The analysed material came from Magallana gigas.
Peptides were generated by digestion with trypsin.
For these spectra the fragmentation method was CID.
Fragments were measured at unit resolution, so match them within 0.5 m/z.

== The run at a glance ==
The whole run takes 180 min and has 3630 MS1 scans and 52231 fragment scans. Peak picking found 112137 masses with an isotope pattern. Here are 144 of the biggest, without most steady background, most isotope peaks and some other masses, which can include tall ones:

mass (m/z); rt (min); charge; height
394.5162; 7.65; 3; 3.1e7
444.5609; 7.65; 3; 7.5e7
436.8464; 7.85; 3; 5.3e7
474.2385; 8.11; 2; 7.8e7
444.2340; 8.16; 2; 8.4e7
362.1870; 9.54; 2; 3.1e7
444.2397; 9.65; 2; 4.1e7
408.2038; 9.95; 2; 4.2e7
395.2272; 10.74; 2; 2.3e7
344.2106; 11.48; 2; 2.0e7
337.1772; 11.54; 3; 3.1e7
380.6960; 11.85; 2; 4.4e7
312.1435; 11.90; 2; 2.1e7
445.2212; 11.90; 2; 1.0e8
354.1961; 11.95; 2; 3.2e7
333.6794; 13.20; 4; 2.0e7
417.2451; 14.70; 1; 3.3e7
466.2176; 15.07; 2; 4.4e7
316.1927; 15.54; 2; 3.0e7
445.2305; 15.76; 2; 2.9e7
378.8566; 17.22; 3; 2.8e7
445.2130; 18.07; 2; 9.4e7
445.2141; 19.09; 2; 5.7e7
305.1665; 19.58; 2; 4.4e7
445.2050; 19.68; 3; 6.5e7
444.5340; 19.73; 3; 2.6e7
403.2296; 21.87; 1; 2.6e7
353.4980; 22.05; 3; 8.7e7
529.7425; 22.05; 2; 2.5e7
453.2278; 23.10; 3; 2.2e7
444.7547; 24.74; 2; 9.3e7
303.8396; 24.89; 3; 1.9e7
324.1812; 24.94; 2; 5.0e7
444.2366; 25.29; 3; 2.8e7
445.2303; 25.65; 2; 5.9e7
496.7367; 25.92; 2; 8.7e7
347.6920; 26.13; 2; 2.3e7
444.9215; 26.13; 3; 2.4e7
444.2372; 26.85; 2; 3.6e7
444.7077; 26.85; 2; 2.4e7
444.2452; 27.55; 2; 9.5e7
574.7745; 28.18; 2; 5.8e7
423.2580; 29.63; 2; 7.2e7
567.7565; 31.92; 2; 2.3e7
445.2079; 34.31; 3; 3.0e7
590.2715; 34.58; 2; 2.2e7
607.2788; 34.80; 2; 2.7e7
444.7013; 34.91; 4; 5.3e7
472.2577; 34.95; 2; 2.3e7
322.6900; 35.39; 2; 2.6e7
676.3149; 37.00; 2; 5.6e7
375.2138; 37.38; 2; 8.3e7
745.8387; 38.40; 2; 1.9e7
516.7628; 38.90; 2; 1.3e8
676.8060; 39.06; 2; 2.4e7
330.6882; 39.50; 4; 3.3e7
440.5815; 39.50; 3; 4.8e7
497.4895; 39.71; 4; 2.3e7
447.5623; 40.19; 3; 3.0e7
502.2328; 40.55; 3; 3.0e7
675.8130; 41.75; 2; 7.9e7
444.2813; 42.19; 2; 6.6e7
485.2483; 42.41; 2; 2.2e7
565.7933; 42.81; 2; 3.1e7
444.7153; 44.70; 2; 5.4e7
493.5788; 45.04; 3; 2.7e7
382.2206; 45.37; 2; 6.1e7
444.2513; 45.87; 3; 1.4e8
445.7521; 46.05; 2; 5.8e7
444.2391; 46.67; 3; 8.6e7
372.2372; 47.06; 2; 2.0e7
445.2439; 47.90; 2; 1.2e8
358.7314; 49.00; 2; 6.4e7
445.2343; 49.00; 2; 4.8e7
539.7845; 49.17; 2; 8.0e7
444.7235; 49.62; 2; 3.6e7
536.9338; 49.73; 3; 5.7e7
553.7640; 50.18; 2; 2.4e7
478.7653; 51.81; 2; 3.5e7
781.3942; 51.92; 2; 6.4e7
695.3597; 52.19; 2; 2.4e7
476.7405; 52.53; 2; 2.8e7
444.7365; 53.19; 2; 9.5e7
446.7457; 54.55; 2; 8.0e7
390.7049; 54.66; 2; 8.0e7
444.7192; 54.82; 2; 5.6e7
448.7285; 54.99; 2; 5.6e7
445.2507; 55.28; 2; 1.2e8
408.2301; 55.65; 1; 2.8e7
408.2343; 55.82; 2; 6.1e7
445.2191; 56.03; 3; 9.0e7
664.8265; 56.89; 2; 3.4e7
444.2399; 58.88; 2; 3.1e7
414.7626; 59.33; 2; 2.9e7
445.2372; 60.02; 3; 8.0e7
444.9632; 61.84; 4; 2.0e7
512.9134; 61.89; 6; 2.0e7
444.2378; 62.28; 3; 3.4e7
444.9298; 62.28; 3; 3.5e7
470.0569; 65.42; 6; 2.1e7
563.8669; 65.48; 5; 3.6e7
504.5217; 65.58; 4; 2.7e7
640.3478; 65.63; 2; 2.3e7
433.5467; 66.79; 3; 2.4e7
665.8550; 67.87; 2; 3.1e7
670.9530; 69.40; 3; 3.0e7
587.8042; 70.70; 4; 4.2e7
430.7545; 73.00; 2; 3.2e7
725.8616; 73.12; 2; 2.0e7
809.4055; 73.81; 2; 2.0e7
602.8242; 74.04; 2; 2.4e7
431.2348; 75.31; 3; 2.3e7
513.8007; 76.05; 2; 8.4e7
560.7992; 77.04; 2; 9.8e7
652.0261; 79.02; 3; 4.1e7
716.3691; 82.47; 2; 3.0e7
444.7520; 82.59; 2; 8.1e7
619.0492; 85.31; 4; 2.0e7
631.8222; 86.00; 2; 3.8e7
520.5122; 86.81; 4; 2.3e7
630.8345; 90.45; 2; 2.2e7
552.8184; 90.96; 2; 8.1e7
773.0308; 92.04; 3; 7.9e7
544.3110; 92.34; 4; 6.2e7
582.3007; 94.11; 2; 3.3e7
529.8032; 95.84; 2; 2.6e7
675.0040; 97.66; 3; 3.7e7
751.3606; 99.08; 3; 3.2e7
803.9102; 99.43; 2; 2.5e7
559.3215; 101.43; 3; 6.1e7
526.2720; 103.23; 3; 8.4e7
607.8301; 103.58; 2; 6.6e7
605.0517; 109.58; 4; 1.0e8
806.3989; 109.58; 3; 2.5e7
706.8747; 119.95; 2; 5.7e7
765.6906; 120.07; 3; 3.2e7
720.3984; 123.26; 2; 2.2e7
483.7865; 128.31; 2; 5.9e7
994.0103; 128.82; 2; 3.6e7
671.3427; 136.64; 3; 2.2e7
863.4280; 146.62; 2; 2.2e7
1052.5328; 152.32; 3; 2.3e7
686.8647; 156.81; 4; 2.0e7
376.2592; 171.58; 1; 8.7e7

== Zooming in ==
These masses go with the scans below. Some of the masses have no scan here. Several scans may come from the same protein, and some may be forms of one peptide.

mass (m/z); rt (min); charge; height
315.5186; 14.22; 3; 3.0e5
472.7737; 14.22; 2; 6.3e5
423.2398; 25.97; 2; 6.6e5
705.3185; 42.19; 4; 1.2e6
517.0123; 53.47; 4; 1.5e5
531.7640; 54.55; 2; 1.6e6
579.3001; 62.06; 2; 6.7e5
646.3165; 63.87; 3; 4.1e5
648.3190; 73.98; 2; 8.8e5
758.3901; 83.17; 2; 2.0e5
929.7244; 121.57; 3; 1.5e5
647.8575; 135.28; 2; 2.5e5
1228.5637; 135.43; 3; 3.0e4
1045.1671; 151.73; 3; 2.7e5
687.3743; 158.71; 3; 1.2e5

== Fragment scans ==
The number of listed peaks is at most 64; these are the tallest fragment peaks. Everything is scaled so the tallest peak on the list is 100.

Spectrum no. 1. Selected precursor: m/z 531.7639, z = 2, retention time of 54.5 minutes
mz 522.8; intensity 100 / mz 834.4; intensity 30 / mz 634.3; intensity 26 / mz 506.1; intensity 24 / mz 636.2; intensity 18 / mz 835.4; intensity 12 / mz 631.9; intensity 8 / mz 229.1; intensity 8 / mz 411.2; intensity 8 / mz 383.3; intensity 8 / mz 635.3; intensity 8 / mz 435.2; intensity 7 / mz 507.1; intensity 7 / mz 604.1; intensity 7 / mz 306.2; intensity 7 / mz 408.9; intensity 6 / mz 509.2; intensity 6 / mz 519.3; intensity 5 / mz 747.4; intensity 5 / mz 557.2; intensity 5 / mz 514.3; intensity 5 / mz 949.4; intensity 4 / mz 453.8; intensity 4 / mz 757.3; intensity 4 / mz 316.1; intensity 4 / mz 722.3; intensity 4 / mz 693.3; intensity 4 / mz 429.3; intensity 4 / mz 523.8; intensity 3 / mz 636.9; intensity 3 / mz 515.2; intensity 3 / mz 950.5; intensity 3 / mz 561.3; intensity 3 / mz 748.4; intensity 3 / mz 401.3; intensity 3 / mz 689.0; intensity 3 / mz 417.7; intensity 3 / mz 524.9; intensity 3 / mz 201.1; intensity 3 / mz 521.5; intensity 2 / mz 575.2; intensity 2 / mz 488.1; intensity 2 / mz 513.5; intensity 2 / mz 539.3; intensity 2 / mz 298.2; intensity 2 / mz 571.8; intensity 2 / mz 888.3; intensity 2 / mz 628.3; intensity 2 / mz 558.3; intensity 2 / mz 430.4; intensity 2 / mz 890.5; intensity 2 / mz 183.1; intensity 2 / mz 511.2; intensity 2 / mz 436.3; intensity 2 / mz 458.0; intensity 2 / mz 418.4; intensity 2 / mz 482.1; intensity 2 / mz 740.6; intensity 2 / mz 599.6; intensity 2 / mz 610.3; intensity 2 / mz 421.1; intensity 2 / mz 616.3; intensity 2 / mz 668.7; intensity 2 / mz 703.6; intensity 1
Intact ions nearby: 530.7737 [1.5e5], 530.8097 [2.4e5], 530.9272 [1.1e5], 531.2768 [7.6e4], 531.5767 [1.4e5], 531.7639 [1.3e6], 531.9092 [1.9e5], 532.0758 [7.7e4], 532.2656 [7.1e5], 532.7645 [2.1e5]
Match: IDSLQAEMR
Chance of being right: 99%
Peak assignments: a2 = 201.1 | b2 = 229.1 | b3-H2O = 298.2 | y2 = 306.2 | b3 = 316.1 | b4-H2O = 411.2 | y7²⁺ = 417.7 | b4 = 429.3 | y3 = 435.2 | y3 isotope = 436.3 | y4 = 506.1 | y4 isotope = 507.1 | precursor-H2O²⁺ = 522.8 | b5-H2O = 539.3 | b5 = 557.2 | b5 isotope = 558.3 | b6-H2O = 610.3 | y5-H2O = 616.3 | b6 = 628.3 | y5 = 634.3 | y5 isotope = 635.3 | y6 = 747.4 | y6 isotope = 748.4 | b7 = 757.3 | y7 = 834.4 | y7 isotope = 835.4 | b8 = 888.3 | y8 = 949.4 | y8 isotope = 950.5

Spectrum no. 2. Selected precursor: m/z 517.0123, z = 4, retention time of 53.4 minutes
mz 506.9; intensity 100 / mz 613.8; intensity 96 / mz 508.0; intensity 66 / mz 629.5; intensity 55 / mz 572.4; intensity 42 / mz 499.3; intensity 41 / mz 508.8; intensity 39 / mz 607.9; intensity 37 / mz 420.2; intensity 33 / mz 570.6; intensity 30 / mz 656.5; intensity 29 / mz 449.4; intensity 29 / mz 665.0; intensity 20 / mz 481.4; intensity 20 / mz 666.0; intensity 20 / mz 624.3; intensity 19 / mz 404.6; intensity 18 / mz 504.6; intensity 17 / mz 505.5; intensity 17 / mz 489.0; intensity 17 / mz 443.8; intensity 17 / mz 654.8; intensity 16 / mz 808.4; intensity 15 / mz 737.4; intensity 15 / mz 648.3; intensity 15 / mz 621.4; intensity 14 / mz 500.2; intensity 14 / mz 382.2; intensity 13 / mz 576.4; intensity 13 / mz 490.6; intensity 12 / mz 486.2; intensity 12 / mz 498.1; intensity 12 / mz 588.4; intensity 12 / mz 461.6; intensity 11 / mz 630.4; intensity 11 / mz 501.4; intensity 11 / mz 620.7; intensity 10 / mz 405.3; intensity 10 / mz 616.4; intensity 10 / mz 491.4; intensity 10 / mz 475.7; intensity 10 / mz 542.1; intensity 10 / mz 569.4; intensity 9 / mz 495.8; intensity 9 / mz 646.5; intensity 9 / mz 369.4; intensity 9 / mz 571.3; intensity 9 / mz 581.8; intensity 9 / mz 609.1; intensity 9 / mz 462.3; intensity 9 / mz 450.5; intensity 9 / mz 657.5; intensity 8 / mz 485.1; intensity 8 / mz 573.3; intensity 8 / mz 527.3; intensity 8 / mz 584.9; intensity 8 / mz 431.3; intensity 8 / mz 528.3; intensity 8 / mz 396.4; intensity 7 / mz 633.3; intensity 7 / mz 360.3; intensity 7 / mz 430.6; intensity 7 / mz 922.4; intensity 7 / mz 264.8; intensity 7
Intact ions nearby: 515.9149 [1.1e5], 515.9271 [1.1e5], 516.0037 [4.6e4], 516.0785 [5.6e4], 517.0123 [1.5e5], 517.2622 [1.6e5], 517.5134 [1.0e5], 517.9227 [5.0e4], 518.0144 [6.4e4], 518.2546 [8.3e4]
Match: KFQGYLANMDGKPSPAGQR
Chance of being right: 99%
Peak assignments: y5²⁺ = 264.8 | y3 = 360.3 | b6²⁺ = 369.4 | y12³⁺ = 420.2 | y4 = 431.3 | y9²⁺ = 449.4 | y10²⁺ = 506.9 | b9²⁺ = 527.3 | y11²⁺ = 572.4 | b10²⁺ = 584.9 | b5 = 624.3 | y12²⁺ = 629.5 | y13²⁺ = 665.0 | b6 = 737.4 | b7 = 808.4 | b8 = 922.4

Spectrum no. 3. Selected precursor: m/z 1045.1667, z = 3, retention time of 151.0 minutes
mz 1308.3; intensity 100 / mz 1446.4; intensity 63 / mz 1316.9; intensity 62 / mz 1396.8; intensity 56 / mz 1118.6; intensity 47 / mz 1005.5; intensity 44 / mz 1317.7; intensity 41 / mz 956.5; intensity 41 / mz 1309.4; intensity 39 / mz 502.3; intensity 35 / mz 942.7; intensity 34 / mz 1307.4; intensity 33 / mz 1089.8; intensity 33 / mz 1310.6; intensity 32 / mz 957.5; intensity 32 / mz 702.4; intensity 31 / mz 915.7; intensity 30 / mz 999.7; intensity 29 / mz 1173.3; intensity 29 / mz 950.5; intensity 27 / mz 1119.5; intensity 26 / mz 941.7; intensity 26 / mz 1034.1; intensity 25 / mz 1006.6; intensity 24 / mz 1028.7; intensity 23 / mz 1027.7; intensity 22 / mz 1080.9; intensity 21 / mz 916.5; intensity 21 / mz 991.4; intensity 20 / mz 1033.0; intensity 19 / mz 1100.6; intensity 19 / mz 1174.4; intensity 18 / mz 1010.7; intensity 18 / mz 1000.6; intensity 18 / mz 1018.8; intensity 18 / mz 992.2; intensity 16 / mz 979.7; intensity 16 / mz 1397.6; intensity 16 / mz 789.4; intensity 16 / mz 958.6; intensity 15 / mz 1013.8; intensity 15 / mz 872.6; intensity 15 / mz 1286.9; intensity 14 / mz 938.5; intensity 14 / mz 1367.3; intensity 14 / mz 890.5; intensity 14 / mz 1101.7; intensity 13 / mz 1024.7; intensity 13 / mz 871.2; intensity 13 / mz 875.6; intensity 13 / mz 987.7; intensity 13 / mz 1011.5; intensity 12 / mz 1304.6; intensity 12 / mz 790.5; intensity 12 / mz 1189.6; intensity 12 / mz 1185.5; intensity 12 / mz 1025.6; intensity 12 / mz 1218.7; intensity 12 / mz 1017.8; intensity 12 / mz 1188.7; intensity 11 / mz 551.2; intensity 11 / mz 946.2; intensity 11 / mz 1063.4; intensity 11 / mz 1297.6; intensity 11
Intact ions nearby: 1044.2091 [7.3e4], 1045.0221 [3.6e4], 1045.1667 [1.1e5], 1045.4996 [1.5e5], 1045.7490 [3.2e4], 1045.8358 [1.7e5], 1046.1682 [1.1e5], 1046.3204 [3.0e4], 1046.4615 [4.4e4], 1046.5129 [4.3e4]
Match: SGFPIPEDIPFEDLSNASVIDTSNAN(+0.98)GTPK
Chance of being right: 75%
Other possibilities: SGFPIPEDIPFEDLSNASVIDTSN(+0.98)ANGTPK - 10%
Peak assignments (first sequence): b5 = 502.3 | y7 = 702.4 | y8 = 789.4 | y9 = 890.5 | b17²⁺ = 915.7 | b9-H2O = 938.5 | b9 = 956.5 | b19-H2O²⁺ = 999.7 | y10 = 1005.5 | y10 isotope = 1006.6 | y21²⁺ = 1089.8 | y11 = 1118.6 | y11 isotope = 1119.5 | b22²⁺ = 1173.3 | y13 = 1304.6 | y25²⁺ = 1316.9

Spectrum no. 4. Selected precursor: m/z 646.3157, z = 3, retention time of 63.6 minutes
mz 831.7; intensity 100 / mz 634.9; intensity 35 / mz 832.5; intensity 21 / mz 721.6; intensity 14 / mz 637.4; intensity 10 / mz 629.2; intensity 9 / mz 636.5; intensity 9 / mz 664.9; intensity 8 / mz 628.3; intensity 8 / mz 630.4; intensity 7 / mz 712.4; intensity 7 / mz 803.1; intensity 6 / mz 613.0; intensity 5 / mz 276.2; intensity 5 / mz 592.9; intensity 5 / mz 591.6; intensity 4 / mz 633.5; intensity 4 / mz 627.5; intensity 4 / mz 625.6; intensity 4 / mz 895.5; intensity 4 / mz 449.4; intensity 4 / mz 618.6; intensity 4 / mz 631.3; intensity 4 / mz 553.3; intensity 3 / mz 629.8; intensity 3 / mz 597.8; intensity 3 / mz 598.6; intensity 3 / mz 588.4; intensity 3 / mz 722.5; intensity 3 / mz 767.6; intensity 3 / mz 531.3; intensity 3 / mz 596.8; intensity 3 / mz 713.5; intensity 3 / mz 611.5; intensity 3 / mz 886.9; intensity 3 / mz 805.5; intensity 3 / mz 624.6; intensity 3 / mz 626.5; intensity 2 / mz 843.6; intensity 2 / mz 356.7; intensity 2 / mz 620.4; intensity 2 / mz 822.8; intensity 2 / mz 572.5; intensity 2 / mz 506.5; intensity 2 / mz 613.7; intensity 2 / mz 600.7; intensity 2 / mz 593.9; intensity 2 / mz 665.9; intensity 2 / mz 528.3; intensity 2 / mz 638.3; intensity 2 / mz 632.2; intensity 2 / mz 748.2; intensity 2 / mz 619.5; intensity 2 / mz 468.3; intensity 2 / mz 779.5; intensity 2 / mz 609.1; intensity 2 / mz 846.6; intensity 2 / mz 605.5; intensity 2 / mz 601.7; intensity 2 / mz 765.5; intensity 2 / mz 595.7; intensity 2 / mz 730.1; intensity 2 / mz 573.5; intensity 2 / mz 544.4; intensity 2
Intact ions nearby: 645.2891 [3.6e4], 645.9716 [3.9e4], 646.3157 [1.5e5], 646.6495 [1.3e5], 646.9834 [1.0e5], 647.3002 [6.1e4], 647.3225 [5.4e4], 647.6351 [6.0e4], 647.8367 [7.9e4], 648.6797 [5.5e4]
Match: FQGYLANMDGKPSPAGQR
Chance of being right: 99%
Peak assignments: b2 = 276.2 | y5 = 528.3 | y12²⁺ = 629.2 | y13²⁺ = 664.9 | y14²⁺ = 721.6 | y16²⁺ = 831.7

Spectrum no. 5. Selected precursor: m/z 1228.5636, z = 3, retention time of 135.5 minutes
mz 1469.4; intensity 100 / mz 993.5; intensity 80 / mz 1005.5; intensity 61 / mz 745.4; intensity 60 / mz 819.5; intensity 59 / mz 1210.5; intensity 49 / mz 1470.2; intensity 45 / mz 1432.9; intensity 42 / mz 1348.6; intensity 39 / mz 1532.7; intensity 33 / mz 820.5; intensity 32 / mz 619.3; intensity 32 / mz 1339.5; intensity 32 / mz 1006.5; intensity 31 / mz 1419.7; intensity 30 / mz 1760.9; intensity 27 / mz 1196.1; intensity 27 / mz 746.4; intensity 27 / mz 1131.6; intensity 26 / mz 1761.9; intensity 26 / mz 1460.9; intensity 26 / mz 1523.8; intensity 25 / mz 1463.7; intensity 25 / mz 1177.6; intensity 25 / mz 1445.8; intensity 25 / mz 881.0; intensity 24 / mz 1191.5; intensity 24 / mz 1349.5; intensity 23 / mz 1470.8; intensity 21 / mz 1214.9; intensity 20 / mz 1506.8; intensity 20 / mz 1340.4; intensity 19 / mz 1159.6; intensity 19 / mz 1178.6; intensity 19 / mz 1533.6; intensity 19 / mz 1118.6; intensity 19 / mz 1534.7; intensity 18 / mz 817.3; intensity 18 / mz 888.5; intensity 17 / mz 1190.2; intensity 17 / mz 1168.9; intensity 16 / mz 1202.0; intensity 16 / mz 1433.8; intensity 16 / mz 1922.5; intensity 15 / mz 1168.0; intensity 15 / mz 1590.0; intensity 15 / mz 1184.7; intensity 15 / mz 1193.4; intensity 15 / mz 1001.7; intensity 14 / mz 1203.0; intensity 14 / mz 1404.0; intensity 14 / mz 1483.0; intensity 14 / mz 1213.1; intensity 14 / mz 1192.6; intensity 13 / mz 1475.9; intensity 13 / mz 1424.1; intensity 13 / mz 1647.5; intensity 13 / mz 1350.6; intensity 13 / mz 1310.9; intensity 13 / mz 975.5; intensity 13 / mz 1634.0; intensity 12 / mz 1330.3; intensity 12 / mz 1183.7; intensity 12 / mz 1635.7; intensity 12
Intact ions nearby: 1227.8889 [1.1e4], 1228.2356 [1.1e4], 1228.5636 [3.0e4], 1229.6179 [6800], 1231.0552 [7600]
Match: KPYN(+0.98)LEPPGFDSSSISSDPESVDDIWSINDDQK as its M+1 isotope
Chance of being right: 70%
Other possibilities: KPYNLEPPGFDSSSISSDPESVDDIWSINDDQK as its M+2 isotope - 20%
Peak assignments (first sequence): y5 = 619.3 | y7 = 819.5 | y7 isotope = 820.5 | y15²⁺ = 881.0 | y8 = 1005.5 | y8 isotope = 1006.5 | y9 = 1118.6 | b22²⁺ = 1168.0 | b25²⁺ = 1339.5 | y11 = 1348.6 | y11 isotope = 1349.5 | b26²⁺ = 1432.9 | y27²⁺ = 1469.4 | b28-H2O²⁺ = 1523.8 | b28²⁺ = 1532.7 | y13 = 1534.7 | b29²⁺ = 1590.0 | b30²⁺ = 1647.5 | y15 = 1760.9 | y15 isotope = 1761.9

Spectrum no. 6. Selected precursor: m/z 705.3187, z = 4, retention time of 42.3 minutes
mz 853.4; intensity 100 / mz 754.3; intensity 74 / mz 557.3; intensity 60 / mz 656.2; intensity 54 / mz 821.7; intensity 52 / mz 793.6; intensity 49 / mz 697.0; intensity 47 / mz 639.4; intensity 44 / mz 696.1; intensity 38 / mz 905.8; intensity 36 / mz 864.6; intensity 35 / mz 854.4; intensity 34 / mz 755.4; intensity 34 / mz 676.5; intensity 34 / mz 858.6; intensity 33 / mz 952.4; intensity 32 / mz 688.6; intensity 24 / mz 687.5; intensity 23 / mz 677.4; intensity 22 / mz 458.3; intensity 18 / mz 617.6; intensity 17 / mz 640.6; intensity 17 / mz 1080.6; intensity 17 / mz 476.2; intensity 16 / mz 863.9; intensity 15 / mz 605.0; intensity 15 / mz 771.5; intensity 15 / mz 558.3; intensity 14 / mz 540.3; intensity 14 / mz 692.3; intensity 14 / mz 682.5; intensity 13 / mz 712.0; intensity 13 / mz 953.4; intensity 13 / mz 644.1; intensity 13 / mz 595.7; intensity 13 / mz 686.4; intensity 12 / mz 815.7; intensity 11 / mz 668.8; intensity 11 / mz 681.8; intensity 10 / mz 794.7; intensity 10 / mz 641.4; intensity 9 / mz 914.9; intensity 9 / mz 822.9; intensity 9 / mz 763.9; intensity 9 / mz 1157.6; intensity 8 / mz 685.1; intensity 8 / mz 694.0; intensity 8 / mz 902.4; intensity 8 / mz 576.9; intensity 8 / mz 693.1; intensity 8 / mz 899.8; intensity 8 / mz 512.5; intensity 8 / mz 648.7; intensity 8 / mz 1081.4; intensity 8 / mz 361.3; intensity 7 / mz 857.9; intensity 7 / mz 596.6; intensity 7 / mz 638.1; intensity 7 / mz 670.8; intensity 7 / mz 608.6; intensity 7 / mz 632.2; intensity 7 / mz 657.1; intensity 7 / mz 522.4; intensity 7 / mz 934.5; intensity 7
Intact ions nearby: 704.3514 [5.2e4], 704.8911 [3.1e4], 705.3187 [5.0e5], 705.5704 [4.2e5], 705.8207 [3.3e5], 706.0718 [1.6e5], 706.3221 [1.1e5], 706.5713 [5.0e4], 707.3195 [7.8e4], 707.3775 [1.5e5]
Match: unassigned

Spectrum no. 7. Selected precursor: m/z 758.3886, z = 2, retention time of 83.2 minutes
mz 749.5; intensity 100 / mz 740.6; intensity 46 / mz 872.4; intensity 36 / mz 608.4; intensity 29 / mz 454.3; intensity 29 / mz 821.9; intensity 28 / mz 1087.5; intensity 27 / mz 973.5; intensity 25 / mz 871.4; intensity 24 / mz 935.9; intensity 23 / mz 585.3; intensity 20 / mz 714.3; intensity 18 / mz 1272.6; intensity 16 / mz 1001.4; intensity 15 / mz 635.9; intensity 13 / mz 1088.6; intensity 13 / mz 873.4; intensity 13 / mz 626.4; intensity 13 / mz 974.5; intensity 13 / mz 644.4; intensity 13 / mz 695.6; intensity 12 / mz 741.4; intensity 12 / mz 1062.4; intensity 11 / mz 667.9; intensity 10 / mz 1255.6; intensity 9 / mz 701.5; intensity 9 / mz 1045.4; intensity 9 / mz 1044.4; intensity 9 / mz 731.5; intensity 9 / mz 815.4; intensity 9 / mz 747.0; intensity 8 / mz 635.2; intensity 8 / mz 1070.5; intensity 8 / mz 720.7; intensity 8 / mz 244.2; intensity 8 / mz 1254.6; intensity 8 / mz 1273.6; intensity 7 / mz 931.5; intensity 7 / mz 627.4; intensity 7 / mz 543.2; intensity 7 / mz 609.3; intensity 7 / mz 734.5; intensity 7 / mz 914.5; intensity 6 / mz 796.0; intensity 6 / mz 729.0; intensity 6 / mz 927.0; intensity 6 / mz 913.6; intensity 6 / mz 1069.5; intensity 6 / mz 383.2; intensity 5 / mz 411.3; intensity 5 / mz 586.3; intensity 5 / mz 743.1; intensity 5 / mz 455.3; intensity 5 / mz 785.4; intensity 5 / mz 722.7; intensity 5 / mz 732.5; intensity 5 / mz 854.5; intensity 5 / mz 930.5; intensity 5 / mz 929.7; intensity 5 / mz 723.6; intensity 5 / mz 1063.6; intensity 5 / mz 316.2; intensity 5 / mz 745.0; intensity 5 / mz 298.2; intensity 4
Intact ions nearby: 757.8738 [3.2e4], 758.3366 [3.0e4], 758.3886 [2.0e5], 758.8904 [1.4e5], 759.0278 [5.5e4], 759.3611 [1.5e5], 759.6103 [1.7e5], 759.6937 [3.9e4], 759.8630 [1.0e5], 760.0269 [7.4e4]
Match: LDSLNTGTEMPLPK
Chance of being right: 99%
Peak assignments: y2 = 244.2 | b3-H2O = 298.2 | b3 = 316.2 | b4-H2O = 411.3 | y4 = 454.3 | y4 isotope = 455.3 | b5 = 543.2 | y5 = 585.3 | y5 isotope = 586.3 | b6-H2O = 626.4 | b6 = 644.4 | y6 = 714.3 | precursor-H2O²⁺ = 749.5 | b8-NH3 = 785.4 | y7 = 815.4 | y8-H2O = 854.5 | y8 = 872.4 | y8 isotope = 873.4 | b9-H2O = 913.6 | b9-NH3 = 914.5 | b9 = 931.5 | y9 = 973.5 | y9 isotope = 974.5 | b10-H2O = 1044.4 | b10-NH3 = 1045.4 | b10 = 1062.4 | y10-H2O = 1069.5 | y10-NH3 = 1070.5 | y10 = 1087.5 | y10 isotope = 1088.6 | b12-H2O = 1254.6 | b12-NH3 = 1255.6 | b12 = 1272.6 | b12 isotope = 1273.6

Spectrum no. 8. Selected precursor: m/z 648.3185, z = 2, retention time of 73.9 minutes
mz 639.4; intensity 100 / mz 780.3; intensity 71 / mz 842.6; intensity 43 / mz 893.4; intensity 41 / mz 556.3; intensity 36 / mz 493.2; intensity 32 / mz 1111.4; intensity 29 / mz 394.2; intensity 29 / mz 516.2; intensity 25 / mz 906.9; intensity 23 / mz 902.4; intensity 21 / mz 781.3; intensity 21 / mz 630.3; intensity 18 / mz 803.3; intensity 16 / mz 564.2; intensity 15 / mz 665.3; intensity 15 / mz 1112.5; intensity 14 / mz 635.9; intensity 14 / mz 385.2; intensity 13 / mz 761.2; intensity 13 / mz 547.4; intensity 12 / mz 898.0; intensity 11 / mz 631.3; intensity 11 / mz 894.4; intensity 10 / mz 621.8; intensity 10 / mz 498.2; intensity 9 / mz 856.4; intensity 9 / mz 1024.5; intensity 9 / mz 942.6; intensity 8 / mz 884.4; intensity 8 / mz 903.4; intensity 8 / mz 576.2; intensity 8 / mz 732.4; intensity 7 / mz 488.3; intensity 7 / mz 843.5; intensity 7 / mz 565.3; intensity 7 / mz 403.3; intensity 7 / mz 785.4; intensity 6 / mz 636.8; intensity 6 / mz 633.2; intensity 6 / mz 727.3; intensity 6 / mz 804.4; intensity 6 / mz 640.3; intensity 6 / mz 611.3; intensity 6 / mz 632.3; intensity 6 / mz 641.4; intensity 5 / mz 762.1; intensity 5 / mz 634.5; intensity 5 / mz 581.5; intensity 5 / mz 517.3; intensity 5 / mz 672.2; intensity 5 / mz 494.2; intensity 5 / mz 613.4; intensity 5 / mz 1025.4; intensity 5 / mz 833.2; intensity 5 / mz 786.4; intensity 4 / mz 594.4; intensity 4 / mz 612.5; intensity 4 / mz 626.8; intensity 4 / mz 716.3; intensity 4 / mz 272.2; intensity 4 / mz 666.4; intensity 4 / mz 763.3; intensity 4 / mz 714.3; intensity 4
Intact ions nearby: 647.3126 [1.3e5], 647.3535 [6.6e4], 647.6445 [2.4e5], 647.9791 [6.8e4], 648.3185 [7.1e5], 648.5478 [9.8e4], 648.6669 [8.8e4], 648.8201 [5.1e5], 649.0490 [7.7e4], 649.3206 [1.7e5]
Match: no confident match

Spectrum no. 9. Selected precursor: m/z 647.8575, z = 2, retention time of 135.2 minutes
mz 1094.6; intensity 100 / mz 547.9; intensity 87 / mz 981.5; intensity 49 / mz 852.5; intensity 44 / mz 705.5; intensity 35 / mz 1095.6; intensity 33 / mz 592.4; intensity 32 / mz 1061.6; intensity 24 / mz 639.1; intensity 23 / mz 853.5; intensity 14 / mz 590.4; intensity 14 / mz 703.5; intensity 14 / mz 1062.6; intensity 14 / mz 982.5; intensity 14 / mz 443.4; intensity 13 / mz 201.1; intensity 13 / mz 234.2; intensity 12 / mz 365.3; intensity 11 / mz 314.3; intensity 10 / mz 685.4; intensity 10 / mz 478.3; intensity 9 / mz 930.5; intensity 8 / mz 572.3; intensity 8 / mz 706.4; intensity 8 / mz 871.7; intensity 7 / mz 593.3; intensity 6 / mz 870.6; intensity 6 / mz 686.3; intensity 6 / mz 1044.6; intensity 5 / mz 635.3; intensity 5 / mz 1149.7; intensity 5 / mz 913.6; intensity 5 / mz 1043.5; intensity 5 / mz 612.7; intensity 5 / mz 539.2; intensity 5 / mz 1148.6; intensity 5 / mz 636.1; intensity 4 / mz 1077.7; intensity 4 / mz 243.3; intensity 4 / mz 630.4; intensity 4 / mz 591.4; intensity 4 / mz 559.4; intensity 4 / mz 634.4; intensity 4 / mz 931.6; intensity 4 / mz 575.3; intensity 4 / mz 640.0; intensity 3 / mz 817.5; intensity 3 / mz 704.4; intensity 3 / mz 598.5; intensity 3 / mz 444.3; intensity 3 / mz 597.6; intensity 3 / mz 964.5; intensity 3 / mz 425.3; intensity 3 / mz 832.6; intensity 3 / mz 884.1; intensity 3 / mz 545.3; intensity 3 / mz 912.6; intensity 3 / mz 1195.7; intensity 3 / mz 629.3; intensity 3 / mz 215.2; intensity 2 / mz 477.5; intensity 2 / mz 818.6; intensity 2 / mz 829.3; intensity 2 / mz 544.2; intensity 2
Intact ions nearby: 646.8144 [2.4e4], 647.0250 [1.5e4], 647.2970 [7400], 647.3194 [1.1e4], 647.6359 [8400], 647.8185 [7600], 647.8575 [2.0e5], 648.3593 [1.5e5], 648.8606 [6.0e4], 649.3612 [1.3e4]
Match: TVIEFINLMSK
Chance of being right: 98%
Peak assignments: b2 = 201.1 | y2 = 234.2 | b3 = 314.3 | y3 = 365.3 | b4-H2O = 425.3 | b4 = 443.4 | b4 isotope = 444.3 | y4 = 478.3 | y9²⁺ = 547.9 | b5-H2O = 572.3 | y5-NH3 = 575.3 | b5 = 590.4 | b5 isotope = 591.4 | y5 = 592.4 | y5 isotope = 593.3 | precursor-H2O²⁺ = 639.1 | b6-H2O = 685.4 | b6 = 703.5 | b6 isotope = 704.4 | y6 = 705.5 | y6 isotope = 706.4 | b7 = 817.5 | y7 = 852.5 | y7 isotope = 853.5 | b8-H2O = 912.6 | b8-NH3 = 913.6 | b8 = 930.5 | b8 isotope = 931.6 | y8-NH3 = 964.5 | y8 = 981.5 | y8 isotope = 982.5 | b9-NH3 = 1044.6 | b9 = 1061.6 | b9 isotope = 1062.6 | y9-NH3 = 1077.7 | y9 = 1094.6 | y9 isotope = 1095.6 | b10 = 1148.6

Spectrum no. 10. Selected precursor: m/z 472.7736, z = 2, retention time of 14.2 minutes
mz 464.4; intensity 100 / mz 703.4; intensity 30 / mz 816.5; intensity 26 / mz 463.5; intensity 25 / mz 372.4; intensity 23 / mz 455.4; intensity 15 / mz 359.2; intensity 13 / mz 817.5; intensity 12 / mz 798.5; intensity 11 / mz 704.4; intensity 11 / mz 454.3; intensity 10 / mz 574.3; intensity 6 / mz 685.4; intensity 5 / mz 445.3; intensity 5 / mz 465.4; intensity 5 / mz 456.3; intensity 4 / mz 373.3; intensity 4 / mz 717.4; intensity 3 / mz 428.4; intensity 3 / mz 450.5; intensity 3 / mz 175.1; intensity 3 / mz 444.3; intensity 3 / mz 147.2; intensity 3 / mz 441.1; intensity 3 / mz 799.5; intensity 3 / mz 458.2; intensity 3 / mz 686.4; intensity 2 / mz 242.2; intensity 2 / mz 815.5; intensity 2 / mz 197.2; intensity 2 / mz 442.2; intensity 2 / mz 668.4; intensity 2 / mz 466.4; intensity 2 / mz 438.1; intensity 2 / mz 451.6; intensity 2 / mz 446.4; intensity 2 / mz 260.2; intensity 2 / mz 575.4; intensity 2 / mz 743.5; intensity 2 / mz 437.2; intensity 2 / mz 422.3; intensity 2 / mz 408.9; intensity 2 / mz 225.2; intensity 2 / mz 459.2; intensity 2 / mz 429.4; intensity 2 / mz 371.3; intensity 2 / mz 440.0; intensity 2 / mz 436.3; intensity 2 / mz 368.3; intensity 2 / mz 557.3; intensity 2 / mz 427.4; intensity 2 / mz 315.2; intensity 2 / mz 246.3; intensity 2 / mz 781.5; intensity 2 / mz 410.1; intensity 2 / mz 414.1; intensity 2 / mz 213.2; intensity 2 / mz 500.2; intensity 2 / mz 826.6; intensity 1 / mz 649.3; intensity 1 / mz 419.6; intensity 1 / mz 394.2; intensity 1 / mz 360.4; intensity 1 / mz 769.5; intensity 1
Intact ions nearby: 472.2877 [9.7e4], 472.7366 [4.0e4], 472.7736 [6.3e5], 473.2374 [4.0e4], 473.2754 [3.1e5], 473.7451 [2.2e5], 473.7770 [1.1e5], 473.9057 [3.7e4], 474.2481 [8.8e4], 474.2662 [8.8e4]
Match: KIEENALK
Chance of being right: 99%
Peak assignments: y1 = 147.2 | y2 = 260.2 | y4-NH3 = 428.4 | y4 = 445.3 | y4 isotope = 446.4 | precursor-H2O²⁺ = 463.5 | y5 = 574.3 | y5 isotope = 575.4 | b6-NH3 = 668.4 | y6 = 703.4 | y6 isotope = 704.4 | b7 = 798.5 | y7 = 816.5 | y7 isotope = 817.5

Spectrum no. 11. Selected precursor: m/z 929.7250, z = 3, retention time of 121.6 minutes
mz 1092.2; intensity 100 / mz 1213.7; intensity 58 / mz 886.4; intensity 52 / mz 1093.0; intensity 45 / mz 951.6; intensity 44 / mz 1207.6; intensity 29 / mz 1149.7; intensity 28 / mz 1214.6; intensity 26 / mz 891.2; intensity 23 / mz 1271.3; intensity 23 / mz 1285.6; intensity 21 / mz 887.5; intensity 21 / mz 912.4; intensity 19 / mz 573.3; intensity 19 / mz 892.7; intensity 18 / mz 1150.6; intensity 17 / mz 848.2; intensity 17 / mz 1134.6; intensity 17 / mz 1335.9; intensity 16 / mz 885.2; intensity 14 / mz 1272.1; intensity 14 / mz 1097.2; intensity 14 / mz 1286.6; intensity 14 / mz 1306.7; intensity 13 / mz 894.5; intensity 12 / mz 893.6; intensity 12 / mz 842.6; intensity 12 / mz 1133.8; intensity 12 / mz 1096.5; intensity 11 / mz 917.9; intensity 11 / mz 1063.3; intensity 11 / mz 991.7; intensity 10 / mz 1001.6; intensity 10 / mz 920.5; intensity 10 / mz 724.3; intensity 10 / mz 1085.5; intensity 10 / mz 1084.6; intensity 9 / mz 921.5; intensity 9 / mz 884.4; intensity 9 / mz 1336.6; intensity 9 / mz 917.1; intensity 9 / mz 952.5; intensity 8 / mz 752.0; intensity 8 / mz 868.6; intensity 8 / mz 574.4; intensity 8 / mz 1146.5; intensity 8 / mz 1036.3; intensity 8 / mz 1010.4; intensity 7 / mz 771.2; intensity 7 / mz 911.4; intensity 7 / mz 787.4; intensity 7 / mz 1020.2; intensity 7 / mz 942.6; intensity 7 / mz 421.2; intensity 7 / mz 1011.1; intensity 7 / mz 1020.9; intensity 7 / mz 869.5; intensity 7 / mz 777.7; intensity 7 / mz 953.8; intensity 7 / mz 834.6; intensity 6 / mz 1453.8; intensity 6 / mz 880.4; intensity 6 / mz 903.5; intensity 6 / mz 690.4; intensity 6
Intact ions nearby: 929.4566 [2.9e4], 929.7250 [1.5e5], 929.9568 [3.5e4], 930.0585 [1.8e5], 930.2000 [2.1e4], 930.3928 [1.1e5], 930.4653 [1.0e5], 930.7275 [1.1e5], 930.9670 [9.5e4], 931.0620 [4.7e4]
Match: HDNSEGFVPTSYIQC(+57.02)HFYDQDEV
Chance of being right: 99%
Peak assignments: b13²⁺ = 724.3 | b7 = 787.4 | b15²⁺ = 868.6 | b8 = 886.4 | b8 isotope = 887.5 | y15-H2O²⁺ = 942.6 | y15²⁺ = 951.6 | b17²⁺ = 1010.4 | b10 = 1084.6 | b18²⁺ = 1092.2 | b19²⁺ = 1149.7 | b20²⁺ = 1213.7 | b21²⁺ = 1271.3 | b22²⁺ = 1335.9 | y11 = 1453.8

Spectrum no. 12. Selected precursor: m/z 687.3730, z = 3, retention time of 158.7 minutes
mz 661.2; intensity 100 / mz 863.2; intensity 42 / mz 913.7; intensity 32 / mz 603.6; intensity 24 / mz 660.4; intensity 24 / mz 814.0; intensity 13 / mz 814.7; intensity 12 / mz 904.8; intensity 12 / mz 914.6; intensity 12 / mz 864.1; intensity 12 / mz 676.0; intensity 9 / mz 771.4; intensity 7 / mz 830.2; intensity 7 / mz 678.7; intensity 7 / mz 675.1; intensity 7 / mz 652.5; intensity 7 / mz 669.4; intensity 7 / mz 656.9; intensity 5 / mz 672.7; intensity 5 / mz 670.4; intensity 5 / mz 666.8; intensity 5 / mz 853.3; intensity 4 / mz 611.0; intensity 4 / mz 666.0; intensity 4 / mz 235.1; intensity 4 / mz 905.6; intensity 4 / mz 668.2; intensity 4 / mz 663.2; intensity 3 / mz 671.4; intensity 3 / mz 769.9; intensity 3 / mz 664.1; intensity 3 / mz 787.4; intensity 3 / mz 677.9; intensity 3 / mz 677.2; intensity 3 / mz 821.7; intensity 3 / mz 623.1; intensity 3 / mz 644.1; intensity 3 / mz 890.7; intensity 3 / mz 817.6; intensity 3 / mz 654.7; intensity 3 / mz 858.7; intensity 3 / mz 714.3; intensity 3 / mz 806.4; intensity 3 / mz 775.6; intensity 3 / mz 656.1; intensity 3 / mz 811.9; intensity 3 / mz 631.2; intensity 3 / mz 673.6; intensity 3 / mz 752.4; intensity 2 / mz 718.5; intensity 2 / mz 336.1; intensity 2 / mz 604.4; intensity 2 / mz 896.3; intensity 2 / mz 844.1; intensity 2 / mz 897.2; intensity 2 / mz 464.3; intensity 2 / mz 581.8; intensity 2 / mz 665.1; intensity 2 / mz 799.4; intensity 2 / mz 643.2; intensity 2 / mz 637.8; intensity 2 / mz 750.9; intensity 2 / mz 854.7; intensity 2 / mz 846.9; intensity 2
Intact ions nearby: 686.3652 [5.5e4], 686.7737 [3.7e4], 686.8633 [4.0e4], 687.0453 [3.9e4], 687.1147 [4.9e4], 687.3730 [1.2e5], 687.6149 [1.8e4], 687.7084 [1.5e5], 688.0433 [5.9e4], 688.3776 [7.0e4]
Match: SM(+15.99)TPSLTSAVEHLLLIFGK
Chance of being right: 90%
Peak assignments: b2 = 235.1 | b3 = 336.1 | y4 = 464.3 | y15²⁺ = 814.7 | y16²⁺ = 863.2 | y17-H2O²⁺ = 904.8 | y17²⁺ = 913.7

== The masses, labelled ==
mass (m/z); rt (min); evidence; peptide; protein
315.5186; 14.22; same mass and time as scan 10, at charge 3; KIEENALK; Formin-binding protein 1-like protein (A0A8W8KZG0)
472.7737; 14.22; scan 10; KIEENALK; Formin-binding protein 1-like protein (A0A8W8KZG0)
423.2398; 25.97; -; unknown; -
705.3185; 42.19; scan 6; unknown; -
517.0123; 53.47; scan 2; KFQGYLANMDGKPSPAGQR; Formin-binding protein 1-like protein (A0A8W8KZG0)
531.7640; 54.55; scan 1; IDSLQAEMR; Formin-binding protein 1-like protein (A0A8W8KZG0)
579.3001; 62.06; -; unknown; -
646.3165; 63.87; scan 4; FQGYLANMDGKPSPAGQR; Formin-binding protein 1-like protein (A0A8W8KZG0)
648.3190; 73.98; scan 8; unknown; -
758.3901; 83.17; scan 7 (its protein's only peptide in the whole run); LDSLNTGTEMPLPK; RalBP1-associated Eps domain-containing protein 1 (A0A8W8J4M4) (rests on one peptide)
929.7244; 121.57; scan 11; HDNSEGFVPTSYIQC(+57.02)HFYDQDEV; Formin-binding protein 1-like protein (A0A8W8KZG0)
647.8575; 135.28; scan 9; TVIEFINLMSK; Cytosol aminopeptidase (A0A8W8IZ94)
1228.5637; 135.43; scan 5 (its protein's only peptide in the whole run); KPYN(+0.98)LEPPGFDSSSISSDPESVDDIWSINDDQK as its M+1 isotope (uncertain); RalBP1-associated Eps domain-containing protein 1 (A0A8W8J4M4) (rests on one peptide)
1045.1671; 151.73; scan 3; SGFPIPEDIPFEDLSNASVIDTSNAN(+0.98)GTPK (site uncertain); Formin-binding protein 1-like protein (A0A8W8KZG0)
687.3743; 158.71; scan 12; SM(+15.99)TPSLTSAVEHLLLIFGK; Uncharacterized protein (K1QTX2)

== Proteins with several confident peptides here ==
- Scans 1, 2, 3, 4, 10 and 11: 6 peptides of Formin-binding protein 1-like protein (A0A8W8KZG0, Magallana gigas). These scans cover residues 273-302, 404-439 and 574-596 of its 596 residues.
- Scans 5 and 7: 2 peptides of RalBP1-associated Eps domain-containing protein 1 (A0A8W8J4M4, Magallana gigas). These scans cover residues 86-99 and 316-348 of its 828 residues.